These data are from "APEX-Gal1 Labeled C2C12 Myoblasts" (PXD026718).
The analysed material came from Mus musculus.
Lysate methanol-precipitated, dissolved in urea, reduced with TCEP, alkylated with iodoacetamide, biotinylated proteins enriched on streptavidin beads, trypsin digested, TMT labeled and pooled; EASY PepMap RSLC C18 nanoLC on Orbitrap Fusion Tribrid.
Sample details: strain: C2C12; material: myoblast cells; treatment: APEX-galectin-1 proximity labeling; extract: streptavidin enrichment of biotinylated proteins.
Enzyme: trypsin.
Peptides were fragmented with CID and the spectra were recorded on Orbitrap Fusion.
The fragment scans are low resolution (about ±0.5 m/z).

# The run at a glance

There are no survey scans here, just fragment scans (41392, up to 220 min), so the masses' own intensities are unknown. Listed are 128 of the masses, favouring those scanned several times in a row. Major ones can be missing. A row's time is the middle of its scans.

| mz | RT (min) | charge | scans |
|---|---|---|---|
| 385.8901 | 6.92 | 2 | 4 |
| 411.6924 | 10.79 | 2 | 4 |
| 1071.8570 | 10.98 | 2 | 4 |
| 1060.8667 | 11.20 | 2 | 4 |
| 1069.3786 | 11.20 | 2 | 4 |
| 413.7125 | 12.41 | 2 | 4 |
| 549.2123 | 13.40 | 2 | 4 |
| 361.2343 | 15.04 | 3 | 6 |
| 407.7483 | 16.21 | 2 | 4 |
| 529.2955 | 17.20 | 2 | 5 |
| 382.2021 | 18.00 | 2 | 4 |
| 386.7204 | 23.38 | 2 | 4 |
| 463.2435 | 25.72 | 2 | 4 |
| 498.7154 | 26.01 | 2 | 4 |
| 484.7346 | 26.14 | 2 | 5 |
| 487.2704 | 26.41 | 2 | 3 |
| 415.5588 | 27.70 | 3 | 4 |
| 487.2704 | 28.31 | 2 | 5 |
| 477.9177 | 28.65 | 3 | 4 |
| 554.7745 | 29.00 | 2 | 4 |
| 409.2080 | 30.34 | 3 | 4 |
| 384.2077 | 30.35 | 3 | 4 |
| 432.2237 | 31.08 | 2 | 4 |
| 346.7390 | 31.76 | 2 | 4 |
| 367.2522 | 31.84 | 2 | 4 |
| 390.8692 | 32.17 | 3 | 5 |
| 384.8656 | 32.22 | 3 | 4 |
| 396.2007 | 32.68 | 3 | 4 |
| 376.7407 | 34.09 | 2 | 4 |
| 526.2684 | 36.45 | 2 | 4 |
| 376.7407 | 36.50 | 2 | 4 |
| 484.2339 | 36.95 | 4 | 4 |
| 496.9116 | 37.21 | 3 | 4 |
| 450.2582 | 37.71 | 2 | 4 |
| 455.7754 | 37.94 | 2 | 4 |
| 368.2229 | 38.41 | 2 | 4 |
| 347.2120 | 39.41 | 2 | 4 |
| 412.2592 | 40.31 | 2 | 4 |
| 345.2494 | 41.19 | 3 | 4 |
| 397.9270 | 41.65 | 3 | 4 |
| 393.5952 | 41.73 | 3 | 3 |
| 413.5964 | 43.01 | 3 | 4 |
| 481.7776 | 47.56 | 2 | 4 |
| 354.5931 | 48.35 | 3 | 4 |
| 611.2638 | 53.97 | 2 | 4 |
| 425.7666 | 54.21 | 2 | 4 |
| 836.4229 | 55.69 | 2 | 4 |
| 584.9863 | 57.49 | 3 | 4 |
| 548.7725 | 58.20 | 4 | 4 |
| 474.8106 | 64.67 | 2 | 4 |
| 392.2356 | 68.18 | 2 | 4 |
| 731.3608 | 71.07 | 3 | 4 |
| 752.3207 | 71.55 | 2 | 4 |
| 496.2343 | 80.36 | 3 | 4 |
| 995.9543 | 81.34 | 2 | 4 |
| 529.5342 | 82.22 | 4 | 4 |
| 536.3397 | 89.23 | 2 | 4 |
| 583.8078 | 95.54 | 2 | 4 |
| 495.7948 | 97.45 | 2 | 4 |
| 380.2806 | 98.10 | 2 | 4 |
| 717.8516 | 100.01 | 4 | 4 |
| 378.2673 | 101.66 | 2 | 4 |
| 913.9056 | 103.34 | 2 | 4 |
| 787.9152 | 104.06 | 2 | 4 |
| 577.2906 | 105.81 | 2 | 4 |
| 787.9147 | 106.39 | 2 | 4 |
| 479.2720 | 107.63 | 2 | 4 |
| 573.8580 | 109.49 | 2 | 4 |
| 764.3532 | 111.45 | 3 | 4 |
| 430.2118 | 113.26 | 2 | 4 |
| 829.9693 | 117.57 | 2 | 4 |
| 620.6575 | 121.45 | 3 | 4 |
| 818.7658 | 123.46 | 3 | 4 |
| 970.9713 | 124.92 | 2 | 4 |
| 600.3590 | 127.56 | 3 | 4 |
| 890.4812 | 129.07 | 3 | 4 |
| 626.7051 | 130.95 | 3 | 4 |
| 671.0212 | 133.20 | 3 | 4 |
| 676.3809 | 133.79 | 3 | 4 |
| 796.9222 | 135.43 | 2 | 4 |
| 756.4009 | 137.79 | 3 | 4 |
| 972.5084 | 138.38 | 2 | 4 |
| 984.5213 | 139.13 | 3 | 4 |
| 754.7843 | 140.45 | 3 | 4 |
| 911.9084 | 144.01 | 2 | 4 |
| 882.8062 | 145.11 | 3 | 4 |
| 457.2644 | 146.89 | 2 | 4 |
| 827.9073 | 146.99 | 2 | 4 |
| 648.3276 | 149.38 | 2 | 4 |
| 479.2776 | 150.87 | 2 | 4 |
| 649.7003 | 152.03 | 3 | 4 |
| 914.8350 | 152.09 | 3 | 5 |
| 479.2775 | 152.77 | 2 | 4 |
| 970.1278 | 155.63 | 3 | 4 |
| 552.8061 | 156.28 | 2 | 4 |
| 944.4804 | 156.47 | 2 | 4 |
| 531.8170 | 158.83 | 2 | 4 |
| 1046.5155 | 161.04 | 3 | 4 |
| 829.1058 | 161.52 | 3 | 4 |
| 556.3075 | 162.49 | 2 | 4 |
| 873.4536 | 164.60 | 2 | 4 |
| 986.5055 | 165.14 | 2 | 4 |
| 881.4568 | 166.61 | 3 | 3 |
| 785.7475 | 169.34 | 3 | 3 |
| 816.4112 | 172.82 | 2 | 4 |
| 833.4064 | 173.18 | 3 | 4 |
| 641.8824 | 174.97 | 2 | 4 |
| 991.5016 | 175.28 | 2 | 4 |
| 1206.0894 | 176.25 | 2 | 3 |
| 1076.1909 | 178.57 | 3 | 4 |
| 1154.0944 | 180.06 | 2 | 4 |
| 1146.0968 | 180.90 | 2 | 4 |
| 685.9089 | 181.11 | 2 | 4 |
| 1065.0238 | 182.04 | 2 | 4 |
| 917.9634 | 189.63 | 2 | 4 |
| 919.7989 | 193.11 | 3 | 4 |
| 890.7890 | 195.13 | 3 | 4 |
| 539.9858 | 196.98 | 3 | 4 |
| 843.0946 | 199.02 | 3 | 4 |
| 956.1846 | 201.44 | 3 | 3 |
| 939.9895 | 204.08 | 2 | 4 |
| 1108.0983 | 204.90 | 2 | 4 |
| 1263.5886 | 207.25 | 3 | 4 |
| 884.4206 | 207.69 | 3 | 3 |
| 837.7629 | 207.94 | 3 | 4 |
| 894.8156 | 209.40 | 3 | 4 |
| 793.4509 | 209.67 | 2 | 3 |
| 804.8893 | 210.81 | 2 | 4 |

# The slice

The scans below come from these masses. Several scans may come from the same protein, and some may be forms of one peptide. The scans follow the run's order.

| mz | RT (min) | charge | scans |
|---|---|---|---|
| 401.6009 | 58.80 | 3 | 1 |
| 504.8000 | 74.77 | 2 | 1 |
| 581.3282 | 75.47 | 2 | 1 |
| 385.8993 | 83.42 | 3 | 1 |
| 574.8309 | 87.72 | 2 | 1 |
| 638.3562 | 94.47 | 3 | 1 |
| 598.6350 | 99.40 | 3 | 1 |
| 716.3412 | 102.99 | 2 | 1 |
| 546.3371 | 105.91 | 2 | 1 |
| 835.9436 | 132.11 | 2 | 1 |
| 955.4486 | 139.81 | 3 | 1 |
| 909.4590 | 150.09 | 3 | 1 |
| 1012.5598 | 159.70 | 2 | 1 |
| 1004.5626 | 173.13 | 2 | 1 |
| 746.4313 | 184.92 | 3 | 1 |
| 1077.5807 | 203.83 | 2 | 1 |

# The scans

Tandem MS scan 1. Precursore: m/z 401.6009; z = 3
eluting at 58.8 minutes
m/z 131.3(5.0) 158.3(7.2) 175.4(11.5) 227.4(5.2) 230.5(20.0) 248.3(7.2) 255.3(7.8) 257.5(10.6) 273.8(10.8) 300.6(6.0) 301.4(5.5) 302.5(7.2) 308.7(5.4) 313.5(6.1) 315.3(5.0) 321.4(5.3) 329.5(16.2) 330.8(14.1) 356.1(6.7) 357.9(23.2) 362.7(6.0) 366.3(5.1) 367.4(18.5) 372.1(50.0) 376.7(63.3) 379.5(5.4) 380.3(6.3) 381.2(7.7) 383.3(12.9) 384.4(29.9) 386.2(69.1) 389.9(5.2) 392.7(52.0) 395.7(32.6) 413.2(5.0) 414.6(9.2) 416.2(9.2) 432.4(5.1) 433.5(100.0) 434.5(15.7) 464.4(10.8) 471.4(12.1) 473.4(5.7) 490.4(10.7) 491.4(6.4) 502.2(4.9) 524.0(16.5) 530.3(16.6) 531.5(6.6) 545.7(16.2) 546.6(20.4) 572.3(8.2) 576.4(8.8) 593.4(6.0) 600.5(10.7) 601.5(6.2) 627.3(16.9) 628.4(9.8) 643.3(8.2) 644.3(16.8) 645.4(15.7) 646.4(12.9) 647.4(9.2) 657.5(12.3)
Candidate: IK(tmt)EGLGK(tmt)
P(correct): 0.90
Annotated peaks:
m/z 131.3(5.0)(none) 158.3(7.2)(none) 175.4(11.5)(none) 227.4(5.2)(none) 230.5(20.0)(none) 248.3(7.2)(none) 255.3(7.8)(none) 257.5(10.6)(none) 273.8(10.8)(y3++) 300.6(6.0)(none) 301.4(5.5)(none) 302.5(7.2)(y4++) 308.7(5.4)(none) 313.5(6.1)(none) 315.3(5.0)(none) 321.4(5.3)(none) 329.5(16.2)(b4++) 330.8(14.1)(none) 356.1(6.7)(none) 357.9(23.2)(none) 362.7(6.0)(none) 366.3(5.1)(none) 367.4(18.5)(none) 372.1(50.0)(none) 376.7(63.3)(y1 or b5-H2O++) 379.5(5.4)(none) 380.3(6.3)(none) 381.2(7.7)(none) 383.3(12.9)(none) 384.4(29.9)(none) 386.2(69.1)(b5++) 389.9(5.2)(none) 392.7(52.0)(none) 395.7(32.6)(prec-H2O+++) 413.2(5.0)(none) 414.6(9.2)(b6++) 416.2(9.2)(none) 432.4(5.1)(none) 433.5(100.0)(y2) 434.5(15.7)(y2 isotope) 464.4(10.8)(none) 471.4(12.1)(b2) 473.4(5.7)(none) 490.4(10.7)(none) 491.4(6.4)(none) 502.2(4.9)(none) 524.0(16.5)(none) 530.3(16.6)(none) 531.5(6.6)(none) 545.7(16.2)(y6++) 546.6(20.4)(y3) 572.3(8.2)(none) 576.4(8.8)(none) 593.4(6.0)(none) 600.5(10.7)(b3) 601.5(6.2)(none) 627.3(16.9)(none) 628.4(9.8)(none) 643.3(8.2)(none) 644.3(16.8)(none) 645.4(15.7)(none) 646.4(12.9)(none) 647.4(9.2)(none) 657.5(12.3)(b4)

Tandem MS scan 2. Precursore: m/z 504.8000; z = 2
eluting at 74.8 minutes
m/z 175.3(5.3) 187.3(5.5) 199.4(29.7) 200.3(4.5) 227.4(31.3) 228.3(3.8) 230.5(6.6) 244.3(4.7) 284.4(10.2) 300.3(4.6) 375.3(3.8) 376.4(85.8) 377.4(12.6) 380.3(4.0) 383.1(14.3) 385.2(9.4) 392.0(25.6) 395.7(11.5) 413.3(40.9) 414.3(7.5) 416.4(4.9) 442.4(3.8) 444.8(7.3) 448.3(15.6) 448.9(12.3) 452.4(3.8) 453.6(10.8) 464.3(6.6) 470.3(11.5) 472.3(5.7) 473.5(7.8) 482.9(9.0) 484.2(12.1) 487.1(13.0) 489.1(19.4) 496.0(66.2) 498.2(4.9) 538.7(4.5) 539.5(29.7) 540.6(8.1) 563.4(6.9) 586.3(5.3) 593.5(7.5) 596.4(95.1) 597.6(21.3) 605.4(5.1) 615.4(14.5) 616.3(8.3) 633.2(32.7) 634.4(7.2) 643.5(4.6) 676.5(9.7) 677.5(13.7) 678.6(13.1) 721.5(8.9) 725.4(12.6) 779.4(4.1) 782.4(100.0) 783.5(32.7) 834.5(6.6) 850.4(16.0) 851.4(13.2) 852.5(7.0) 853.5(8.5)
Candidate: LLGEGYK(tmt)
P(correct): 0.99
Annotated peaks:
m/z 175.3(5.3)(none) 187.3(5.5)(none) 199.4(29.7)(a2) 200.3(4.5)(none) 227.4(31.3)(b2) 228.3(3.8)(none) 230.5(6.6)(none) 244.3(4.7)(none) 284.4(10.2)(b3) 300.3(4.6)(none) 375.3(3.8)(none) 376.4(85.8)(y1) 377.4(12.6)(y1 isotope) 380.3(4.0)(none) 383.1(14.3)(none) 385.2(9.4)(none) 392.0(25.6)(y5++) 395.7(11.5)(none) 413.3(40.9)(b4) 414.3(7.5)(b4 isotope) 416.4(4.9)(none) 442.4(3.8)(a5) 444.8(7.3)(none) 448.3(15.6)(y6++) 448.9(12.3)(none) 452.4(3.8)(b5-H2O) 453.6(10.8)(none) 464.3(6.6)(none) 470.3(11.5)(b5) 472.3(5.7)(none) 473.5(7.8)(none) 482.9(9.0)(none) 484.2(12.1)(none) 487.1(13.0)(none) 489.1(19.4)(none) 496.0(66.2)(prec-H2O++) 498.2(4.9)(none) 538.7(4.5)(none) 539.5(29.7)(y2) 540.6(8.1)(y2 isotope) 563.4(6.9)(none) 586.3(5.3)(none) 593.5(7.5)(none) 596.4(95.1)(y3) 597.6(21.3)(y3 isotope) 605.4(5.1)(a6) 615.4(14.5)(b6-H2O) 616.3(8.3)(none) 633.2(32.7)(b6) 634.4(7.2)(b6 isotope) 643.5(4.6)(none) 676.5(9.7)(none) 677.5(13.7)(none) 678.6(13.1)(none) 721.5(8.9)(none) 725.4(12.6)(y4) 779.4(4.1)(none) 782.4(100.0)(y5) 783.5(32.7)(y5 isotope) 834.5(6.6)(none) 850.4(16.0)(none) 851.4(13.2)(none) 852.5(7.0)(none) 853.5(8.5)(none)

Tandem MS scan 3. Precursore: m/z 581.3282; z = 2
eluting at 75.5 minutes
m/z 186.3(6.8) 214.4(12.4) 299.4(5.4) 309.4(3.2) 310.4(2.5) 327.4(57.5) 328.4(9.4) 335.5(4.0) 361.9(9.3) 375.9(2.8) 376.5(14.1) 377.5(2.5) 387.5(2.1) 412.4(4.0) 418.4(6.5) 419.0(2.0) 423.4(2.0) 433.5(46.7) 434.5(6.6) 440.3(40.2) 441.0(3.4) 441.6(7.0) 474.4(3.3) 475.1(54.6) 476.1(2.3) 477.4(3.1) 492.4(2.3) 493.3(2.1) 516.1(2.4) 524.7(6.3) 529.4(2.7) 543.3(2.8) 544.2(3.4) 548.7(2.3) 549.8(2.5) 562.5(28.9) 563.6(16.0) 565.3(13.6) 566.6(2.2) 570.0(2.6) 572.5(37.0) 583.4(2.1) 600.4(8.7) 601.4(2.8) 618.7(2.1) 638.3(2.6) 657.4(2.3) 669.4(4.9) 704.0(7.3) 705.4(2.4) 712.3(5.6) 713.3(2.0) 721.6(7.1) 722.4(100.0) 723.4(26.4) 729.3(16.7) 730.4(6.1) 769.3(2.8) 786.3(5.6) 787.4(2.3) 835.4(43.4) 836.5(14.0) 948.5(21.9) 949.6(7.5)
Candidate: NVLIC(cam)EGK(tmt)
P(correct): 0.99
Annotated peaks:
m/z 186.3(6.8)(none) 214.4(12.4)(b2) 299.4(5.4)(a3) 309.4(3.2)(none) 310.4(2.5)(none) 327.4(57.5)(b3) 328.4(9.4)(none) 335.5(4.0)(none) 361.9(9.3)(y4++) 375.9(2.8)(none) 376.5(14.1)(y1) 377.5(2.5)(y1 isotope) 387.5(2.1)(none) 412.4(4.0)(none) 418.4(6.5)(none) 419.0(2.0)(none) 423.4(2.0)(b4-NH3) 433.5(46.7)(y2) 434.5(6.6)(y2 isotope) 440.3(40.2)(b4) 441.0(3.4)(none) 441.6(7.0)(none) 474.4(3.3)(none) 475.1(54.6)(y6++) 476.1(2.3)(none) 477.4(3.1)(none) 492.4(2.3)(none) 493.3(2.1)(none) 516.1(2.4)(none) 524.7(6.3)(none) 529.4(2.7)(none) 543.3(2.8)(none) 544.2(3.4)(none) 548.7(2.3)(none) 549.8(2.5)(none) 562.5(28.9)(y3) 563.6(16.0)(none) 565.3(13.6)(none) 566.6(2.2)(none) 570.0(2.6)(none) 572.5(37.0)(prec-H2O++) 583.4(2.1)(b5-NH3) 600.4(8.7)(b5) 601.4(2.8)(b5 isotope) 618.7(2.1)(none) 638.3(2.6)(none) 657.4(2.3)(none) 669.4(4.9)(none) 704.0(7.3)(none) 705.4(2.4)(y4-NH3) 712.3(5.6)(b6-NH3) 713.3(2.0)(b6-NH3 isotope) 721.6(7.1)(none) 722.4(100.0)(y4) 723.4(26.4)(y4 isotope) 729.3(16.7)(b6) 730.4(6.1)(b6 isotope) 769.3(2.8)(none) 786.3(5.6)(none) 787.4(2.3)(none) 835.4(43.4)(y5) 836.5(14.0)(y5 isotope) 948.5(21.9)(y6) 949.6(7.5)(y6 isotope)

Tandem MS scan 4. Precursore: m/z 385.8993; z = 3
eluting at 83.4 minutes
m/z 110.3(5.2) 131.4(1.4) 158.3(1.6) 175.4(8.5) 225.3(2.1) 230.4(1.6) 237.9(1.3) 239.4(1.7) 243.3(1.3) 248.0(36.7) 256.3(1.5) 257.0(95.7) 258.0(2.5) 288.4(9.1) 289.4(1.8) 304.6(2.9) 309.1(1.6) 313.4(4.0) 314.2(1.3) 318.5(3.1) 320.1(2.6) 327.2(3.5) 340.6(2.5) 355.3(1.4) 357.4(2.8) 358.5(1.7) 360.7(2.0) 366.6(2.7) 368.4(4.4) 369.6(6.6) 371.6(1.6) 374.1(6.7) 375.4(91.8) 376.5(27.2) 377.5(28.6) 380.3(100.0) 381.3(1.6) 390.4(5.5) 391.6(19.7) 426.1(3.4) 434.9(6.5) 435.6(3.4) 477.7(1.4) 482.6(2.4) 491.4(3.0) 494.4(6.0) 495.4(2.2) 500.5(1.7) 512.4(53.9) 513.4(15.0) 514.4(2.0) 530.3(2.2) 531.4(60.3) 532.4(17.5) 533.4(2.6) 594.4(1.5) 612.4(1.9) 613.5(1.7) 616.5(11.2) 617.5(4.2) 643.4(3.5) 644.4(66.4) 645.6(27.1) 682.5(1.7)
Candidate: (tmt)-FPGIHSLR
P(correct): 0.99
Annotated peaks:
m/z 110.3(5.2)(H immonium) 131.4(1.4)(none) 158.3(1.6)(none) 175.4(8.5)(y1) 225.3(2.1)(none) 230.4(1.6)(none) 237.9(1.3)(none) 239.4(1.7)(none) 243.3(1.3)(none) 248.0(36.7)(y4-H2O++) 256.3(1.5)(none) 257.0(95.7)(y4++) 258.0(2.5)(none) 288.4(9.1)(y2) 289.4(1.8)(none) 304.6(2.9)(none) 309.1(1.6)(none) 313.4(4.0)(y5++) 314.2(1.3)(none) 318.5(3.1)(none) 320.1(2.6)(none) 327.2(3.5)(none) 340.6(2.5)(none) 355.3(1.4)(none) 357.4(2.8)(y3-H2O) 358.5(1.7)(none) 360.7(2.0)(none) 366.6(2.7)(none) 368.4(4.4)(none) 369.6(6.6)(none) 371.6(1.6)(none) 374.1(6.7)(none) 375.4(91.8)(y3) 376.5(27.2)(y3 isotope) 377.5(28.6)(b1) 380.3(100.0)(prec-H2O+++) 381.3(1.6)(none) 390.4(5.5)(y7++) 391.6(19.7)(b5++) 426.1(3.4)(none) 434.9(6.5)(b6++) 435.6(3.4)(none) 477.7(1.4)(none) 482.6(2.4)(none) 491.4(3.0)(b7++) 494.4(6.0)(none) 495.4(2.2)(none) 500.5(1.7)(none) 512.4(53.9)(y4) 513.4(15.0)(y4 isotope) 514.4(2.0)(none) 530.3(2.2)(none) 531.4(60.3)(b3) 532.4(17.5)(b3 isotope) 533.4(2.6)(none) 594.4(1.5)(none) 612.4(1.9)(none) 613.5(1.7)(none) 616.5(11.2)(none) 617.5(4.2)(none) 643.4(3.5)(none) 644.4(66.4)(b4) 645.6(27.1)(b4 isotope) 682.5(1.7)(none)

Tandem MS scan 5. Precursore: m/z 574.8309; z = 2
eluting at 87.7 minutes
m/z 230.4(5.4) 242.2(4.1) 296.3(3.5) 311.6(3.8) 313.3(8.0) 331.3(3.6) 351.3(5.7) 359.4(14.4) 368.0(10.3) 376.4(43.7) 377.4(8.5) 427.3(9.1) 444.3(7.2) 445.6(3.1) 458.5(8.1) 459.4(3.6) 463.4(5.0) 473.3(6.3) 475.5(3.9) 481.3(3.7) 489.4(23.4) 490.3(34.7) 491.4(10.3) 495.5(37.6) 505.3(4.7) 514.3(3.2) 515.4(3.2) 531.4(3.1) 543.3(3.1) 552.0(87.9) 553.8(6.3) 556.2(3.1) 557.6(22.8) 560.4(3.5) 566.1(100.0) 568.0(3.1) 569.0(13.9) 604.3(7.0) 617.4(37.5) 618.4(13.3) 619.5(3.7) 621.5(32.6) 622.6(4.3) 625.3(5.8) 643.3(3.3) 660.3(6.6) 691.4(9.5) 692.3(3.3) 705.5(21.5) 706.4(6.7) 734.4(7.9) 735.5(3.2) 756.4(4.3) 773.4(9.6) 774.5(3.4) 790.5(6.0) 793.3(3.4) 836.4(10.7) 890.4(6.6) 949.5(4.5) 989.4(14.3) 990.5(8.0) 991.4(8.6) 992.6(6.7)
Candidate: QALMSELK(tmt)
P(correct): 0.99
Annotated peaks:
m/z 230.4(5.4)(none) 242.2(4.1)(none) 296.3(3.5)(b3-NH3) 311.6(3.8)(none) 313.3(8.0)(b3) 331.3(3.6)(none) 351.3(5.7)(none) 359.4(14.4)(none) 368.0(10.3)(none) 376.4(43.7)(y1) 377.4(8.5)(y1 isotope) 427.3(9.1)(b4-NH3) 444.3(7.2)(b4) 445.6(3.1)(none) 458.5(8.1)(none) 459.4(3.6)(none) 463.4(5.0)(none) 473.3(6.3)(none) 475.5(3.9)(none) 481.3(3.7)(none) 489.4(23.4)(y2) 490.3(34.7)(none) 491.4(10.3)(none) 495.5(37.6)(none) 505.3(4.7)(none) 514.3(3.2)(b5-NH3) 515.4(3.2)(none) 531.4(3.1)(b5) 543.3(3.1)(none) 552.0(87.9)(none) 553.8(6.3)(none) 556.2(3.1)(none) 557.6(22.8)(none) 560.4(3.5)(none) 566.1(100.0)(prec-H2O++) 568.0(3.1)(none) 569.0(13.9)(none) 604.3(7.0)(none) 617.4(37.5)(none) 618.4(13.3)(y3) 619.5(3.7)(y3 isotope) 621.5(32.6)(none) 622.6(4.3)(none) 625.3(5.8)(none) 643.3(3.3)(b6-NH3) 660.3(6.6)(b6) 691.4(9.5)(none) 692.3(3.3)(none) 705.5(21.5)(y4) 706.4(6.7)(y4 isotope) 734.4(7.9)(none) 735.5(3.2)(none) 756.4(4.3)(b7-NH3) 773.4(9.6)(b7) 774.5(3.4)(b7 isotope) 790.5(6.0)(none) 793.3(3.4)(none) 836.4(10.7)(y5) 890.4(6.6)(none) 949.5(4.5)(none) 989.4(14.3)(none) 990.5(8.0)(none) 991.4(8.6)(none) 992.6(6.7)(none)

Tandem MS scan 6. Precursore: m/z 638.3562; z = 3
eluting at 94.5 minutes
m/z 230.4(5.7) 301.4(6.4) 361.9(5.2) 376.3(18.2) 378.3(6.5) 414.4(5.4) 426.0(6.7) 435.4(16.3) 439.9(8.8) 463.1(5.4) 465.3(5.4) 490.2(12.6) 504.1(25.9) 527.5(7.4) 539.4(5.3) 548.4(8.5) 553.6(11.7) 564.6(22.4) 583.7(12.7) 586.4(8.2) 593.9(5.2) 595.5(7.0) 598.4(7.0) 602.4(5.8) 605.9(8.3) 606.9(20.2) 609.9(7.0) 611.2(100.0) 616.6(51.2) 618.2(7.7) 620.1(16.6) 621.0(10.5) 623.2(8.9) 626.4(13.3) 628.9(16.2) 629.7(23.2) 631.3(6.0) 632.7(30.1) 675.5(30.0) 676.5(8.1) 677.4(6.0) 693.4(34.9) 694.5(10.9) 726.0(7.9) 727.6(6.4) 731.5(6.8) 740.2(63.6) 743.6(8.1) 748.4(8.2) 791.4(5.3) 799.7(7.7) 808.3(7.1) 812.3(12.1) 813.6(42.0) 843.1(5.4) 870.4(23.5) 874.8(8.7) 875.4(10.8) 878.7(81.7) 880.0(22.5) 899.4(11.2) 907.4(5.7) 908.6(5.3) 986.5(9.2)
Candidate: (tmt)-K(tmt)YQQVDEEFLR
P(correct): 0.99
Annotated peaks:
m/z 230.4(5.7)(none) 301.4(6.4)(none) 361.9(5.2)(none) 376.3(18.2)(none) 378.3(6.5)(none) 414.4(5.4)(none) 426.0(6.7)(none) 435.4(16.3)(y3) 439.9(8.8)(b3++) 463.1(5.4)(none) 465.3(5.4)(none) 490.2(12.6)(none) 504.1(25.9)(b4++) 527.5(7.4)(none) 539.4(5.3)(none) 548.4(8.5)(none) 553.6(11.7)(b5++) 564.6(22.4)(y4) 583.7(12.7)(none) 586.4(8.2)(none) 593.9(5.2)(none) 595.5(7.0)(none) 598.4(7.0)(none) 602.4(5.8)(none) 605.9(8.3)(none) 606.9(20.2)(none) 609.9(7.0)(none) 611.2(100.0)(b6++) 616.6(51.2)(none) 618.2(7.7)(none) 620.1(16.6)(none) 621.0(10.5)(none) 623.2(8.9)(none) 626.4(13.3)(none) 628.9(16.2)(none) 629.7(23.2)(none) 631.3(6.0)(none) 632.7(30.1)(prec-H2O+++) 675.5(30.0)(b7++ or y5-H2O) 676.5(8.1)(none) 677.4(6.0)(none) 693.4(34.9)(y5) 694.5(10.9)(y5 isotope) 726.0(7.9)(none) 727.6(6.4)(none) 731.5(6.8)(none) 740.2(63.6)(b8++) 743.6(8.1)(none) 748.4(8.2)(none) 791.4(5.3)(none) 799.7(7.7)(none) 808.3(7.1)(none) 812.3(12.1)(none) 813.6(42.0)(b9++) 843.1(5.4)(none) 870.4(23.5)(b10++) 874.8(8.7)(none) 875.4(10.8)(none) 878.7(81.7)(b3) 880.0(22.5)(none) 899.4(11.2)(none) 907.4(5.7)(y7) 908.6(5.3)(none) 986.5(9.2)(none)

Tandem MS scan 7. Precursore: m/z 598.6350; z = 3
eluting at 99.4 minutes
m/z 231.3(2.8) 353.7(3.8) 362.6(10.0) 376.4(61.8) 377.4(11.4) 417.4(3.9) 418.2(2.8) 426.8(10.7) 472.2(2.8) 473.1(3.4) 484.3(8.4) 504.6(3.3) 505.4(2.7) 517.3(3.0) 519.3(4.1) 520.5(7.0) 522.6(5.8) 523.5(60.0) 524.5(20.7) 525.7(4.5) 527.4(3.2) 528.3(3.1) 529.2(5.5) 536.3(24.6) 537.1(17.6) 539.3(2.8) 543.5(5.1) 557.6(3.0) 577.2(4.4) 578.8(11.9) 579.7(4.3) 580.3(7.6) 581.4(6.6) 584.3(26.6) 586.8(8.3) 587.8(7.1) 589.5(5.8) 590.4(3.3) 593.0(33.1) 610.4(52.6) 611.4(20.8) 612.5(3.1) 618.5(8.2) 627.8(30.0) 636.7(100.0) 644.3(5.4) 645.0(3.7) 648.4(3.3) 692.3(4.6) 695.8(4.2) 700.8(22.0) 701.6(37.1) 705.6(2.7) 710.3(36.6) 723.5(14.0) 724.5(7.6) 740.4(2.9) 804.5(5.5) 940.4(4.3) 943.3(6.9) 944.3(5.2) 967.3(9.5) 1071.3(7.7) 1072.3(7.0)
Candidate: AFHEDDEVQLSFK(tmt)
P(correct): 0.65
Alternative assignments: another sequence or form (0.35)
Annotated peaks:
m/z 231.3(2.8)(none) 353.7(3.8)(none) 362.6(10.0)(y4++) 376.4(61.8)(y1) 377.4(11.4)(y1 isotope) 417.4(3.9)(none) 418.2(2.8)(none) 426.8(10.7)(y5++) 472.2(2.8)(b8++) 473.1(3.4)(none) 484.3(8.4)(none) 504.6(3.3)(none) 505.4(2.7)(none) 517.3(3.0)(none) 519.3(4.1)(none) 520.5(7.0)(none) 522.6(5.8)(none) 523.5(60.0)(y2) 524.5(20.7)(y2 isotope) 525.7(4.5)(none) 527.4(3.2)(none) 528.3(3.1)(none) 529.2(5.5)(none) 536.3(24.6)(b9++) 537.1(17.6)(none) 539.3(2.8)(none) 543.5(5.1)(none) 557.6(3.0)(none) 577.2(4.4)(none) 578.8(11.9)(none) 579.7(4.3)(none) 580.3(7.6)(none) 581.4(6.6)(none) 584.3(26.6)(none) 586.8(8.3)(none) 587.8(7.1)(none) 589.5(5.8)(none) 590.4(3.3)(none) 593.0(33.1)(none) 610.4(52.6)(y3) 611.4(20.8)(y3 isotope) 612.5(3.1)(none) 618.5(8.2)(none) 627.8(30.0)(b11-NH3++ or b11-H2O++) 636.7(100.0)(b11++) 644.3(5.4)(none) 645.0(3.7)(none) 648.4(3.3)(none) 692.3(4.6)(none) 695.8(4.2)(none) 700.8(22.0)(b12-H2O++) 701.6(37.1)(none) 705.6(2.7)(none) 710.3(36.6)(b12++) 723.5(14.0)(y4) 724.5(7.6)(y4 isotope) 740.4(2.9)(none) 804.5(5.5)(none) 940.4(4.3)(none) 943.3(6.9)(b8) 944.3(5.2)(b8 isotope) 967.3(9.5)(none) 1071.3(7.7)(none) 1072.3(7.0)(none)

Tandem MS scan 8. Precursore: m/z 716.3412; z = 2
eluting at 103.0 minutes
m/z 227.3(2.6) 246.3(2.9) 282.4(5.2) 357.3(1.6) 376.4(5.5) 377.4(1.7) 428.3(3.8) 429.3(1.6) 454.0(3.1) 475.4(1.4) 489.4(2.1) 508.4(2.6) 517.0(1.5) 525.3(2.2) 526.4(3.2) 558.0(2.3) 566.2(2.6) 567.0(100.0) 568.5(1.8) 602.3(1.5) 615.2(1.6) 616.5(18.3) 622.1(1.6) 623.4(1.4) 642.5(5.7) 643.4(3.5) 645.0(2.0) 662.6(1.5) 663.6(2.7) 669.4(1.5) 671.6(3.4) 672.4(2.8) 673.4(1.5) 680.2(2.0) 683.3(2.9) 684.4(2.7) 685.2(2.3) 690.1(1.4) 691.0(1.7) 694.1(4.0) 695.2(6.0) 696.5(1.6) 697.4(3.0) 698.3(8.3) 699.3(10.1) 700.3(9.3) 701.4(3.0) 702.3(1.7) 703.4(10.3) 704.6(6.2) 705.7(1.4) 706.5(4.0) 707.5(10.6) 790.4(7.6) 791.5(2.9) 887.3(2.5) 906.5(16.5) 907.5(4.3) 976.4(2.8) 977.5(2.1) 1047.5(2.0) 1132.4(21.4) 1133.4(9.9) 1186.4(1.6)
Candidate: LSVPEPDADFDAR
P(correct): 0.99
Annotated peaks:
m/z 227.3(2.6)(none) 246.3(2.9)(y2) 282.4(5.2)(none) 357.3(1.6)(none) 376.4(5.5)(none) 377.4(1.7)(none) 428.3(3.8)(none) 429.3(1.6)(none) 454.0(3.1)(none) 475.4(1.4)(none) 489.4(2.1)(none) 508.4(2.6)(none) 517.0(1.5)(none) 525.3(2.2)(none) 526.4(3.2)(b5) 558.0(2.3)(none) 566.2(2.6)(none) 567.0(100.0)(y10++) 568.5(1.8)(none) 602.3(1.5)(none) 615.2(1.6)(none) 616.5(18.3)(y11++) 622.1(1.6)(none) 623.4(1.4)(none) 642.5(5.7)(none) 643.4(3.5)(none) 645.0(2.0)(none) 662.6(1.5)(none) 663.6(2.7)(none) 669.4(1.5)(none) 671.6(3.4)(none) 672.4(2.8)(none) 673.4(1.5)(none) 680.2(2.0)(none) 683.3(2.9)(none) 684.4(2.7)(none) 685.2(2.3)(none) 690.1(1.4)(none) 691.0(1.7)(none) 694.1(4.0)(none) 695.2(6.0)(none) 696.5(1.6)(none) 697.4(3.0)(none) 698.3(8.3)(none) 699.3(10.1)(none) 700.3(9.3)(none) 701.4(3.0)(none) 702.3(1.7)(none) 703.4(10.3)(none) 704.6(6.2)(none) 705.7(1.4)(none) 706.5(4.0)(none) 707.5(10.6)(prec-H2O++) 790.4(7.6)(none) 791.5(2.9)(none) 887.3(2.5)(none) 906.5(16.5)(y8 or b9-H2O) 907.5(4.3)(none) 976.4(2.8)(none) 977.5(2.1)(none) 1047.5(2.0)(none) 1132.4(21.4)(y10) 1133.4(9.9)(y10 isotope) 1186.4(1.6)(none)

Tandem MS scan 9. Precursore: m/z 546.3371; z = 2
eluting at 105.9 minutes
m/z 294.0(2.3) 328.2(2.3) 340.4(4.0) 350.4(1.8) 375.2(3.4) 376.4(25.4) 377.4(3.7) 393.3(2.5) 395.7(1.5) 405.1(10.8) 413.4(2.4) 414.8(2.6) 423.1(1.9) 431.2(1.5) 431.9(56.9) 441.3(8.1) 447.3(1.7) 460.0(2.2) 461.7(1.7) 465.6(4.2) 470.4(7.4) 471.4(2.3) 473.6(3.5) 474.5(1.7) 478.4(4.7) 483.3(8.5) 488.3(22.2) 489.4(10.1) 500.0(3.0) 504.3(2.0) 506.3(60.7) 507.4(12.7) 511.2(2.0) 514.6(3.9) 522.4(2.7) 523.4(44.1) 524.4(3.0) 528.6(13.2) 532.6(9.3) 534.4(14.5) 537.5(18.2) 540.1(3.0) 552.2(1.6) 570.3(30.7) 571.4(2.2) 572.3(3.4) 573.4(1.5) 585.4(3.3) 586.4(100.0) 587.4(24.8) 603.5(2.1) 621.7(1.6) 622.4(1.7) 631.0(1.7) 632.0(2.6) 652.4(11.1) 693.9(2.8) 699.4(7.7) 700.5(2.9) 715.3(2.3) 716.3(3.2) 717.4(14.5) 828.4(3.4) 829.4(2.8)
Candidate: GSTFLPLK(tmt)
P(correct): 0.95
Annotated peaks:
m/z 294.0(2.3)(none) 328.2(2.3)(none) 340.4(4.0)(none) 350.4(1.8)(none) 375.2(3.4)(b4-H2O) 376.4(25.4)(y1) 377.4(3.7)(y1 isotope) 393.3(2.5)(b4) 395.7(1.5)(none) 405.1(10.8)(none) 413.4(2.4)(none) 414.8(2.6)(none) 423.1(1.9)(none) 431.2(1.5)(none) 431.9(56.9)(none) 441.3(8.1)(none) 447.3(1.7)(none) 460.0(2.2)(none) 461.7(1.7)(none) 465.6(4.2)(none) 470.4(7.4)(none) 471.4(2.3)(none) 473.6(3.5)(none) 474.5(1.7)(none) 478.4(4.7)(none) 483.3(8.5)(none) 488.3(22.2)(b5-H2O) 489.4(10.1)(y2) 500.0(3.0)(none) 504.3(2.0)(none) 506.3(60.7)(b5) 507.4(12.7)(b5 isotope) 511.2(2.0)(none) 514.6(3.9)(none) 522.4(2.7)(none) 523.4(44.1)(none) 524.4(3.0)(none) 528.6(13.2)(none) 532.6(9.3)(none) 534.4(14.5)(none) 537.5(18.2)(prec-H2O++) 540.1(3.0)(none) 552.2(1.6)(none) 570.3(30.7)(none) 571.4(2.2)(none) 572.3(3.4)(none) 573.4(1.5)(none) 585.4(3.3)(b6-H2O) 586.4(100.0)(y3) 587.4(24.8)(y3 isotope) 603.5(2.1)(none) 621.7(1.6)(none) 622.4(1.7)(none) 631.0(1.7)(none) 632.0(2.6)(none) 652.4(11.1)(none) 693.9(2.8)(none) 699.4(7.7)(none) 700.5(2.9)(none) 715.3(2.3)(none) 716.3(3.2)(none) 717.4(14.5)(none) 828.4(3.4)(none) 829.4(2.8)(none)

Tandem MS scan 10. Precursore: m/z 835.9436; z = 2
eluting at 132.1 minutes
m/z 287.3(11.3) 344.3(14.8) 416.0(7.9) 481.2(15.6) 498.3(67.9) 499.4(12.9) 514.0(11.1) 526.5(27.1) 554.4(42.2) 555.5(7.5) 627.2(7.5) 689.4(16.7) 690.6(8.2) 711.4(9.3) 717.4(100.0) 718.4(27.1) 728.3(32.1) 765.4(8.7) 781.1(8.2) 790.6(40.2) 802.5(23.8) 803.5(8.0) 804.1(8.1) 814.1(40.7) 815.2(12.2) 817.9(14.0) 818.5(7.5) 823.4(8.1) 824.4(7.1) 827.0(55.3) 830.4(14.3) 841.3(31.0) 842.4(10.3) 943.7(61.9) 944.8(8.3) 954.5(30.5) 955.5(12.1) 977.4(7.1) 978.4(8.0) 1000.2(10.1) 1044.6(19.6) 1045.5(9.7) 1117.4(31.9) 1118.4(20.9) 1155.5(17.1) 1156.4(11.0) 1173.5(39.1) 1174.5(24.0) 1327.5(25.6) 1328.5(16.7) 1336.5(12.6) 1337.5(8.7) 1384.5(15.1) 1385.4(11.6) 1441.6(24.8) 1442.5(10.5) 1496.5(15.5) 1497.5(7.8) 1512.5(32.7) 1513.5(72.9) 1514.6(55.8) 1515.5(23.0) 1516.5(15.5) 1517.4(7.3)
Candidate: (tmt)-GGPIYIITEYC(cam)R
P(correct): 0.99
Annotated peaks:
m/z 287.3(11.3)(b1) 344.3(14.8)(b2) 416.0(7.9)(none) 481.2(15.6)(y3-NH3) 498.3(67.9)(y3) 499.4(12.9)(y3 isotope) 514.0(11.1)(none) 526.5(27.1)(none) 554.4(42.2)(b4) 555.5(7.5)(b4 isotope) 627.2(7.5)(y4) 689.4(16.7)(a5) 690.6(8.2)(none) 711.4(9.3)(none) 717.4(100.0)(b5) 718.4(27.1)(b5 isotope) 728.3(32.1)(y5) 765.4(8.7)(none) 781.1(8.2)(none) 790.6(40.2)(none) 802.5(23.8)(a6) 803.5(8.0)(none) 804.1(8.1)(none) 814.1(40.7)(none) 815.2(12.2)(none) 817.9(14.0)(none) 818.5(7.5)(none) 823.4(8.1)(y6-H2O) 824.4(7.1)(none) 827.0(55.3)(prec-H2O++) 830.4(14.3)(b6) 841.3(31.0)(y6) 842.4(10.3)(y6 isotope) 943.7(61.9)(b7) 944.8(8.3)(b7 isotope) 954.5(30.5)(y7) 955.5(12.1)(y7 isotope) 977.4(7.1)(none) 978.4(8.0)(none) 1000.2(10.1)(none) 1044.6(19.6)(b8) 1045.5(9.7)(b8 isotope) 1117.4(31.9)(y8) 1118.4(20.9)(y8 isotope) 1155.5(17.1)(b9-H2O) 1156.4(11.0)(b9-H2O isotope) 1173.5(39.1)(b9) 1174.5(24.0)(b9 isotope) 1327.5(25.6)(y10) 1328.5(16.7)(y10 isotope) 1336.5(12.6)(b10) 1337.5(8.7)(b10 isotope) 1384.5(15.1)(y11) 1385.4(11.6)(y11 isotope) 1441.6(24.8)(none) 1442.5(10.5)(none) 1496.5(15.5)(b11) 1497.5(7.8)(b11 isotope) 1512.5(32.7)(none) 1513.5(72.9)(none) 1514.6(55.8)(none) 1515.5(23.0)(none) 1516.5(15.5)(none) 1517.4(7.3)(none)

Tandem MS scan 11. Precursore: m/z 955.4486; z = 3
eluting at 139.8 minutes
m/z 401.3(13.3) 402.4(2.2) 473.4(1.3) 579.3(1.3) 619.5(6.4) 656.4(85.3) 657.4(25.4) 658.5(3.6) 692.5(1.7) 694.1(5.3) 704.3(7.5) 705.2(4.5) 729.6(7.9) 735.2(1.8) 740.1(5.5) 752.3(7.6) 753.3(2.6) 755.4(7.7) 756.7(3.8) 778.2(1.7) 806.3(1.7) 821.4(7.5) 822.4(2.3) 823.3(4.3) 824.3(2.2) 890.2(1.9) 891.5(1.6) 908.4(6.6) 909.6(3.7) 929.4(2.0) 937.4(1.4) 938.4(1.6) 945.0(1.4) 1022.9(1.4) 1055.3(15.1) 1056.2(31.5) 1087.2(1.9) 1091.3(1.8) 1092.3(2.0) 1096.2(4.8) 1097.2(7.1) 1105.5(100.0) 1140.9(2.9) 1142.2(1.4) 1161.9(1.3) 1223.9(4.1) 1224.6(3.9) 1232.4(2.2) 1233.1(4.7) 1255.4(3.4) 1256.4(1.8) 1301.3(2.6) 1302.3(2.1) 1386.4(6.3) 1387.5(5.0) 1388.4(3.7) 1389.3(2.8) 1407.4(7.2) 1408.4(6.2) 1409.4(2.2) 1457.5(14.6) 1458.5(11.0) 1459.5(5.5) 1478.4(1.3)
Candidate: (tmt)-YADIESPSYMAPYDNYVPSAPER
P(correct): 0.99
Annotated peaks:
m/z 401.3(13.3)(y3) 402.4(2.2)(y3 isotope) 473.4(1.3)(none) 579.3(1.3)(none) 619.5(6.4)(none) 656.4(85.3)(y6) 657.4(25.4)(y6 isotope) 658.5(3.6)(none) 692.5(1.7)(none) 694.1(5.3)(none) 704.3(7.5)(y12++) 705.2(4.5)(none) 729.6(7.9)(none) 735.2(1.8)(none) 740.1(5.5)(y13++) 752.3(7.6)(none) 753.3(2.6)(none) 755.4(7.7)(y7) 756.7(3.8)(none) 778.2(1.7)(none) 806.3(1.7)(none) 821.4(7.5)(b5) 822.4(2.3)(b5 isotope) 823.3(4.3)(none) 824.3(2.2)(none) 890.2(1.9)(none) 891.5(1.6)(none) 908.4(6.6)(b6) 909.6(3.7)(b6 isotope) 929.4(2.0)(none) 937.4(1.4)(none) 938.4(1.6)(none) 945.0(1.4)(none) 1022.9(1.4)(none) 1055.3(15.1)(b16++) 1056.2(31.5)(none) 1087.2(1.9)(none) 1091.3(1.8)(none) 1092.3(2.0)(none) 1096.2(4.8)(b17-H2O++) 1097.2(7.1)(none) 1105.5(100.0)(none) 1140.9(2.9)(none) 1142.2(1.4)(none) 1161.9(1.3)(none) 1223.9(4.1)(none) 1224.6(3.9)(none) 1232.4(2.2)(none) 1233.1(4.7)(none) 1255.4(3.4)(none) 1256.4(1.8)(none) 1301.3(2.6)(none) 1302.3(2.1)(none) 1386.4(6.3)(none) 1387.5(5.0)(none) 1388.4(3.7)(none) 1389.3(2.8)(none) 1407.4(7.2)(none) 1408.4(6.2)(none) 1409.4(2.2)(none) 1457.5(14.6)(b11) 1458.5(11.0)(b11 isotope) 1459.5(5.5)(none) 1478.4(1.3)(none)

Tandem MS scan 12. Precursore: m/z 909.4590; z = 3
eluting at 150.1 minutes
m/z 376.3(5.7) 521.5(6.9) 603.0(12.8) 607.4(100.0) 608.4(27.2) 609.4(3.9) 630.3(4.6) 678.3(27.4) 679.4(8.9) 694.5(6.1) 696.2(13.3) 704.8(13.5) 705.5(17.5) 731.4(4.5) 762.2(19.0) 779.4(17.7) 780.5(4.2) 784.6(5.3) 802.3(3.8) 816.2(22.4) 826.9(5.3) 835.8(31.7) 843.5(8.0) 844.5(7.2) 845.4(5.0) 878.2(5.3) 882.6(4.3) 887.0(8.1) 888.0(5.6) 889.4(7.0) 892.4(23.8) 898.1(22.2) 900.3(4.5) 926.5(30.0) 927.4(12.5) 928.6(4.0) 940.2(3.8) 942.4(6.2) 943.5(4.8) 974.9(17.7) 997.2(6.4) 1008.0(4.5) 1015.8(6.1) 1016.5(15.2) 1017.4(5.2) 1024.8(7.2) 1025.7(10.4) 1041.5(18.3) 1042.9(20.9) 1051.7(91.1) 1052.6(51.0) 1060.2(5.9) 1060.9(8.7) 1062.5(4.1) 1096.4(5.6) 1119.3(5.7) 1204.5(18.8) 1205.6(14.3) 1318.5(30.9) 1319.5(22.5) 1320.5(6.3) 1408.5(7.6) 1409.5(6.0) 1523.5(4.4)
Candidate: (tmt)-VLVNDGDVYNPNTGIFTAPYDGR
P(correct): 0.90
Annotated peaks:
m/z 376.3(5.7)(none) 521.5(6.9)(none) 603.0(12.8)(b9++) 607.4(100.0)(y5) 608.4(27.2)(y5 isotope) 609.4(3.9)(none) 630.3(4.6)(none) 678.3(27.4)(y6) 679.4(8.9)(y6 isotope) 694.5(6.1)(none) 696.2(13.3)(none) 704.8(13.5)(y13++) 705.5(17.5)(none) 731.4(4.5)(none) 762.2(19.0)(y14++ or y7-NH3) 779.4(17.7)(y7) 780.5(4.2)(y7 isotope) 784.6(5.3)(none) 802.3(3.8)(none) 816.2(22.4)(b13++) 826.9(5.3)(none) 835.8(31.7)(b14-H2O++) 843.5(8.0)(y15++) 844.5(7.2)(none) 845.4(5.0)(none) 878.2(5.3)(none) 882.6(4.3)(none) 887.0(8.1)(none) 888.0(5.6)(none) 889.4(7.0)(none) 892.4(23.8)(none) 898.1(22.2)(none) 900.3(4.5)(none) 926.5(30.0)(y8) 927.4(12.5)(y8 isotope) 928.6(4.0)(none) 940.2(3.8)(none) 942.4(6.2)(b7) 943.5(4.8)(b7 isotope) 974.9(17.7)(b16++) 997.2(6.4)(none) 1008.0(4.5)(none) 1015.8(6.1)(none) 1016.5(15.2)(b17-H2O++ or b17-NH3++) 1017.4(5.2)(none) 1024.8(7.2)(none) 1025.7(10.4)(none) 1041.5(18.3)(b8) 1042.9(20.9)(none) 1051.7(91.1)(b18-H2O++) 1052.6(51.0)(none) 1060.2(5.9)(none) 1060.9(8.7)(b18++) 1062.5(4.1)(none) 1096.4(5.6)(y10) 1119.3(5.7)(none) 1204.5(18.8)(b9) 1205.6(14.3)(b9 isotope) 1318.5(30.9)(b10) 1319.5(22.5)(b10 isotope) 1320.5(6.3)(none) 1408.5(7.6)(y13) 1409.5(6.0)(y13 isotope) 1523.5(4.4)(none)

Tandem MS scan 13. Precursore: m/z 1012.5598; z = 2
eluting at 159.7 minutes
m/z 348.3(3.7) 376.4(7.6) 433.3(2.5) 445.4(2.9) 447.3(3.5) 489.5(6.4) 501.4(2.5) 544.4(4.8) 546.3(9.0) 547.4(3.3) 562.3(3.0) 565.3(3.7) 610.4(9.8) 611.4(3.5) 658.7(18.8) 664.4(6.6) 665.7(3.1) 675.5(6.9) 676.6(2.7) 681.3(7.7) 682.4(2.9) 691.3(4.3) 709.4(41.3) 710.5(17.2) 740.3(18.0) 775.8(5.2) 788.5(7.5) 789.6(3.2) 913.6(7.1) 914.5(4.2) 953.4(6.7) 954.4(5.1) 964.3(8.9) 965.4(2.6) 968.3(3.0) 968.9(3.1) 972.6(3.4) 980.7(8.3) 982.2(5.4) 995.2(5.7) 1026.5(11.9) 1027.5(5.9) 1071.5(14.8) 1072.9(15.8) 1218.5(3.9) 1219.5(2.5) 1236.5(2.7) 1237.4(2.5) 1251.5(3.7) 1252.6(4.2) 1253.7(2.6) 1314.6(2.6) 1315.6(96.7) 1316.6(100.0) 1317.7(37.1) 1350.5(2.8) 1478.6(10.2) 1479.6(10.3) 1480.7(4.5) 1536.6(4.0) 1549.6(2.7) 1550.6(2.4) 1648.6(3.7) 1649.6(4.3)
Candidate: VVFEAYPM(ox)PSVLWLK(tmt)
P(correct): 0.98
Annotated peaks:
m/z 348.3(3.7)(none) 376.4(7.6)(y1) 433.3(2.5)(none) 445.4(2.9)(none) 447.3(3.5)(a4) 489.5(6.4)(y2) 501.4(2.5)(none) 544.4(4.8)(none) 546.3(9.0)(b5) 547.4(3.3)(b5 isotope) 562.3(3.0)(none) 565.3(3.7)(none) 610.4(9.8)(y8++) 611.4(3.5)(none) 658.7(18.8)(y9++) 664.4(6.6)(none) 665.7(3.1)(none) 675.5(6.9)(y3) 676.6(2.7)(y3 isotope) 681.3(7.7)(a6) 682.4(2.9)(none) 691.3(4.3)(b6-H2O) 709.4(41.3)(b6) 710.5(17.2)(b6 isotope) 740.3(18.0)(y10++) 775.8(5.2)(none) 788.5(7.5)(none) 789.6(3.2)(none) 913.6(7.1)(y13++) 914.5(4.2)(none) 953.4(6.7)(b8) 954.4(5.1)(b8 isotope) 964.3(8.9)(none) 965.4(2.6)(none) 968.3(3.0)(none) 968.9(3.1)(none) 972.6(3.4)(none) 980.7(8.3)(none) 982.2(5.4)(none) 995.2(5.7)(none) 1026.5(11.9)(none) 1027.5(5.9)(none) 1071.5(14.8)(y7) 1072.9(15.8)(none) 1218.5(3.9)(none) 1219.5(2.5)(none) 1236.5(2.7)(b11) 1237.4(2.5)(b11 isotope) 1251.5(3.7)(none) 1252.6(4.2)(none) 1253.7(2.6)(none) 1314.6(2.6)(none) 1315.6(96.7)(y9) 1316.6(100.0)(none) 1317.7(37.1)(none) 1350.5(2.8)(none) 1478.6(10.2)(y10) 1479.6(10.3)(none) 1480.7(4.5)(none) 1536.6(4.0)(none) 1549.6(2.7)(none) 1550.6(2.4)(none) 1648.6(3.7)(none) 1649.6(4.3)(none)

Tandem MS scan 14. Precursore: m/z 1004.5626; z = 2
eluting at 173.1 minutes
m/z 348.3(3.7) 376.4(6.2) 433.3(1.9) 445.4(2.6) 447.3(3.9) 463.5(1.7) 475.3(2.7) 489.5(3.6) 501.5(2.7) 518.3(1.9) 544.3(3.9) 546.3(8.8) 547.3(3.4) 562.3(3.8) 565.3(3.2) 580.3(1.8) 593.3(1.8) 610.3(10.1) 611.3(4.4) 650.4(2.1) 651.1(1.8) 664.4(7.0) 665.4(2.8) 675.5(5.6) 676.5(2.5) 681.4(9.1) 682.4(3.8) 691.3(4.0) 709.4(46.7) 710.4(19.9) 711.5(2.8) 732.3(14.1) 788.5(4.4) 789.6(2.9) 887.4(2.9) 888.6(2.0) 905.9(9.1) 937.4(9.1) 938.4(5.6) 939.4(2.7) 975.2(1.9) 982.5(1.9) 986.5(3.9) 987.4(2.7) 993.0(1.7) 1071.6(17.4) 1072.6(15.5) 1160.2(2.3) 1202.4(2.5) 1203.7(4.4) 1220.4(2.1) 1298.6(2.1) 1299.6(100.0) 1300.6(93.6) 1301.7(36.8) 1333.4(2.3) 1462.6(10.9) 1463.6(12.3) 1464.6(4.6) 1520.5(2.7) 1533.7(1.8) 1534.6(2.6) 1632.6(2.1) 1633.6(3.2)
Compared with scan 13, this peptide measures about 15.99 Da lighter. Recurring here: that scan's b5, b6, y1, y2, y3 and y7. Moved by the same mass, divided by the ion's charge: scan 13's b8 to 937.4, b11 to 1220.4, y9 to 1299.6, y9++ to 650.4, y10 to 1462.6.
Candidate: VVFEAYPMPSVLWLK(tmt)
P(correct): 0.99
Annotated peaks:
m/z 348.3(3.7)(none) 376.4(6.2)(y1) 433.3(1.9)(none) 445.4(2.6)(none) 447.3(3.9)(a4) 463.5(1.7)(none) 475.3(2.7)(b4) 489.5(3.6)(y2) 501.5(2.7)(none) 518.3(1.9)(none) 544.3(3.9)(none) 546.3(8.8)(b5) 547.3(3.4)(b5 isotope) 562.3(3.8)(none) 565.3(3.2)(none) 580.3(1.8)(none) 593.3(1.8)(none) 610.3(10.1)(none) 611.3(4.4)(none) 650.4(2.1)(y9++) 651.1(1.8)(none) 664.4(7.0)(none) 665.4(2.8)(none) 675.5(5.6)(y3) 676.5(2.5)(y3 isotope) 681.4(9.1)(a6) 682.4(3.8)(none) 691.3(4.0)(b6-H2O) 709.4(46.7)(b6) 710.4(19.9)(b6 isotope) 711.5(2.8)(none) 732.3(14.1)(y10++) 788.5(4.4)(none) 789.6(2.9)(none) 887.4(2.9)(y5) 888.6(2.0)(y5 isotope) 905.9(9.1)(y13++) 937.4(9.1)(b8) 938.4(5.6)(b8 isotope) 939.4(2.7)(none) 975.2(1.9)(none) 982.5(1.9)(none) 986.5(3.9)(none) 987.4(2.7)(none) 993.0(1.7)(none) 1071.6(17.4)(y7) 1072.6(15.5)(none) 1160.2(2.3)(none) 1202.4(2.5)(b11-H2O) 1203.7(4.4)(none) 1220.4(2.1)(b11) 1298.6(2.1)(none) 1299.6(100.0)(y9) 1300.6(93.6)(y9 isotope) 1301.7(36.8)(none) 1333.4(2.3)(none) 1462.6(10.9)(y10) 1463.6(12.3)(none) 1464.6(4.6)(none) 1520.5(2.7)(none) 1533.7(1.8)(none) 1534.6(2.6)(none) 1632.6(2.1)(none) 1633.6(3.2)(none)

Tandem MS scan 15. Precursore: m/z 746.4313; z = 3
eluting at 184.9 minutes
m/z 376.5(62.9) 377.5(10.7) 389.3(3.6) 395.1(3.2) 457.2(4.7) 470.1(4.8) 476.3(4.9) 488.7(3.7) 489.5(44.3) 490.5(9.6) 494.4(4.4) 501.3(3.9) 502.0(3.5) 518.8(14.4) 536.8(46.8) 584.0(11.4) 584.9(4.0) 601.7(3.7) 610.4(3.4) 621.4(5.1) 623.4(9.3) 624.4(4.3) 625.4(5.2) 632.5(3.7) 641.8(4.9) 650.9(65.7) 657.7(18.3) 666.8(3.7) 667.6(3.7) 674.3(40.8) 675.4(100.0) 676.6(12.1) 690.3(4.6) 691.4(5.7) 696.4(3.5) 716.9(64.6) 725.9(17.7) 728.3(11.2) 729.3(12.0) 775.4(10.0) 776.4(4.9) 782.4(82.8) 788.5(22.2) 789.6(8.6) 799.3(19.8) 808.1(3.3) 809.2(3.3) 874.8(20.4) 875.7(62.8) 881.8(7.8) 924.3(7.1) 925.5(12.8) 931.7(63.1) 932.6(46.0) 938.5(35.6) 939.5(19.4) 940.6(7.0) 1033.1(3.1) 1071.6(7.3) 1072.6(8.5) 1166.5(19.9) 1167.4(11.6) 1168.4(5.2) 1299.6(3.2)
Against scan 14, the neutral mass is about 229.16 Da heavier. Shared peaks include scan 14's y1, y2, y3, y7 and y9. Shifted by that mass: scan 14's b5 to 775.4, b6 to 938.5, b8 to 1166.5.
Candidate: (tmt)-VVFEAYPMPSVLWLK(tmt)
P(correct): 0.98
Annotated peaks:
m/z 376.5(62.9)(y1) 377.5(10.7)(y1 isotope) 389.3(3.6)(none) 395.1(3.2)(none) 457.2(4.7)(none) 470.1(4.8)(none) 476.3(4.9)(none) 488.7(3.7)(none) 489.5(44.3)(y2) 490.5(9.6)(y2 isotope) 494.4(4.4)(none) 501.3(3.9)(none) 502.0(3.5)(none) 518.8(14.4)(b7++) 536.8(46.8)(y7++) 584.0(11.4)(b8++) 584.9(4.0)(none) 601.7(3.7)(none) 610.4(3.4)(none) 621.4(5.1)(none) 623.4(9.3)(b9-H2O++) 624.4(4.3)(none) 625.4(5.2)(none) 632.5(3.7)(b9++) 641.8(4.9)(none) 650.9(65.7)(none) 657.7(18.3)(none) 666.8(3.7)(b10-H2O++) 667.6(3.7)(none) 674.3(40.8)(none) 675.4(100.0)(y3) 676.6(12.1)(y3 isotope) 690.3(4.6)(none) 691.4(5.7)(none) 696.4(3.5)(none) 716.9(64.6)(none) 725.9(17.7)(b11++) 728.3(11.2)(none) 729.3(12.0)(none) 775.4(10.0)(b5) 776.4(4.9)(b5 isotope) 782.4(82.8)(none) 788.5(22.2)(y4) 789.6(8.6)(y4 isotope) 799.3(19.8)(none) 808.1(3.3)(none) 809.2(3.3)(none) 874.8(20.4)(b13++) 875.7(62.8)(none) 881.8(7.8)(none) 924.3(7.1)(none) 925.5(12.8)(none) 931.7(63.1)(b14++) 932.6(46.0)(none) 938.5(35.6)(b6) 939.5(19.4)(b6 isotope) 940.6(7.0)(none) 1033.1(3.1)(none) 1071.6(7.3)(y7) 1072.6(8.5)(none) 1166.5(19.9)(b8) 1167.4(11.6)(b8 isotope) 1168.4(5.2)(none) 1299.6(3.2)(y9)

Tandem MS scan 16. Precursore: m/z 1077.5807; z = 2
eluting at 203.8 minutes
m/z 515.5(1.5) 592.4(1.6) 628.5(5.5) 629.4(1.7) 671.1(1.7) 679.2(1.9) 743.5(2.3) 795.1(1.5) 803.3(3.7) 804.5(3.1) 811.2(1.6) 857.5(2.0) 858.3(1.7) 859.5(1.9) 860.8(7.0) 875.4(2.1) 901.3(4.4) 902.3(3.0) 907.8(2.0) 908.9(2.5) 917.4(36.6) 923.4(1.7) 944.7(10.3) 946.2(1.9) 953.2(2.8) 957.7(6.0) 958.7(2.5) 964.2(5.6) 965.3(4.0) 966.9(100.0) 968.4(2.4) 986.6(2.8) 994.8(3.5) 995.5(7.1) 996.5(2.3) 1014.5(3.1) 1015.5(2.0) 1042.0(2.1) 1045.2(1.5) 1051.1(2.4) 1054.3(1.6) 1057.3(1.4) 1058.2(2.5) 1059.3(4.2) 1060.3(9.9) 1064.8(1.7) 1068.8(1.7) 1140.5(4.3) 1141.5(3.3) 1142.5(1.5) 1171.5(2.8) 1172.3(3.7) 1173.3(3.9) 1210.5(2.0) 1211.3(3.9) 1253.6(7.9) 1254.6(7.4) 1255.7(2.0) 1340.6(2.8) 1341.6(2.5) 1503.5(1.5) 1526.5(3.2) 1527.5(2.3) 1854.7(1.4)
Candidate: (tmt)-ATLINDSPVLSYTDLVGF
P(correct): 0.90
Annotated peaks:
m/z 515.5(1.5)(none) 592.4(1.6)(none) 628.5(5.5)(b4) 629.4(1.7)(b4 isotope) 671.1(1.7)(none) 679.2(1.9)(none) 743.5(2.3)(none) 795.1(1.5)(none) 803.3(3.7)(none) 804.5(3.1)(none) 811.2(1.6)(none) 857.5(2.0)(none) 858.3(1.7)(none) 859.5(1.9)(none) 860.8(7.0)(none) 875.4(2.1)(none) 901.3(4.4)(y8) 902.3(3.0)(y8 isotope) 907.8(2.0)(none) 908.9(2.5)(none) 917.4(36.6)(none) 923.4(1.7)(none) 944.7(10.3)(b7) 946.2(1.9)(none) 953.2(2.8)(none) 957.7(6.0)(none) 958.7(2.5)(none) 964.2(5.6)(none) 965.3(4.0)(none) 966.9(100.0)(none) 968.4(2.4)(none) 986.6(2.8)(none) 994.8(3.5)(none) 995.5(7.1)(none) 996.5(2.3)(none) 1014.5(3.1)(y9) 1015.5(2.0)(y9 isotope) 1042.0(2.1)(none) 1045.2(1.5)(none) 1051.1(2.4)(none) 1054.3(1.6)(none) 1057.3(1.4)(none) 1058.2(2.5)(none) 1059.3(4.2)(none) 1060.3(9.9)(none) 1064.8(1.7)(none) 1068.8(1.7)(none) 1140.5(4.3)(b9) 1141.5(3.3)(b9 isotope) 1142.5(1.5)(none) 1171.5(2.8)(none) 1172.3(3.7)(none) 1173.3(3.9)(none) 1210.5(2.0)(y11) 1211.3(3.9)(none) 1253.6(7.9)(b10) 1254.6(7.4)(b10 isotope) 1255.7(2.0)(none) 1340.6(2.8)(b11) 1341.6(2.5)(b11 isotope) 1503.5(1.5)(none) 1526.5(3.2)(y14) 1527.5(2.3)(y14 isotope) 1854.7(1.4)(none)

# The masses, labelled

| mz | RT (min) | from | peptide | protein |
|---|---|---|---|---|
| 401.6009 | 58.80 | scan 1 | IK(tmt)EGLGK(tmt) | Emilin2 |
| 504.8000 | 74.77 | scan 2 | LLGEGYK(tmt) | Pdgfrb |
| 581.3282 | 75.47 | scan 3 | NVLIC(cam)EGK(tmt) | Pdgfrb |
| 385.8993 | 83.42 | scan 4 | (tmt)-FPGIHSLR | Pdgfrb |
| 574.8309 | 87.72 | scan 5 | QALMSELK(tmt) | Pdgfrb (or a close relative) |
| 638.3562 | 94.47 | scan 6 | (tmt)-K(tmt)YQQVDEEFLR | Pdgfrb |
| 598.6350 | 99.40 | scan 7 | AFHEDDEVQLSFK(tmt) (uncertain) | Pdgfrb, if the peptide is right |
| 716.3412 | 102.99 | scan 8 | LSVPEPDADFDAR | Emilin2 |
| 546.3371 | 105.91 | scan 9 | GSTFLPLK(tmt) | Pdgfrb |
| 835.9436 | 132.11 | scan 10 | (tmt)-GGPIYIITEYC(cam)R | Pdgfrb |
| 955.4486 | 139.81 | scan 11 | (tmt)-YADIESPSYMAPYDNYVPSAPER | Pdgfrb |
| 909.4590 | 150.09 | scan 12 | (tmt)-VLVNDGDVYNPNTGIFTAPYDGR | Emilin2 |
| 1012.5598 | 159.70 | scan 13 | VVFEAYPM(ox)PSVLWLK(tmt) | Pdgfrb |
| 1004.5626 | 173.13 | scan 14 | VVFEAYPMPSVLWLK(tmt) | Pdgfrb |
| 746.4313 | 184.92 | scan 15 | (tmt)-VVFEAYPMPSVLWLK(tmt) | Pdgfrb |
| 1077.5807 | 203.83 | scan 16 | (tmt)-ATLINDSPVLSYTDLVGF | Pdgfrb |

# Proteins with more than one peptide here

- Scans 1, 8 and 12: 3 peptides of EMILIN-2 (Emilin2, Q8K482). These scans cover residues 442-454, 725-731 and 950-972 of its 1074 residues.
- Scans 2, 3, 4, 5, 6, 9, 10, 11, 13, 14, 15 and 16: 10 peptides of Platelet-derived growth factor receptor beta (Pdgfrb, P05622). These scans cover residues 337-351, 645-652, 673-684, 762-784, 788-805, 830-837, 860-867, 960-966, 968-978 and 991-998 of its 1098 residues. 1 of the peptides could also come from a close relative. Scan 7 may belong here too.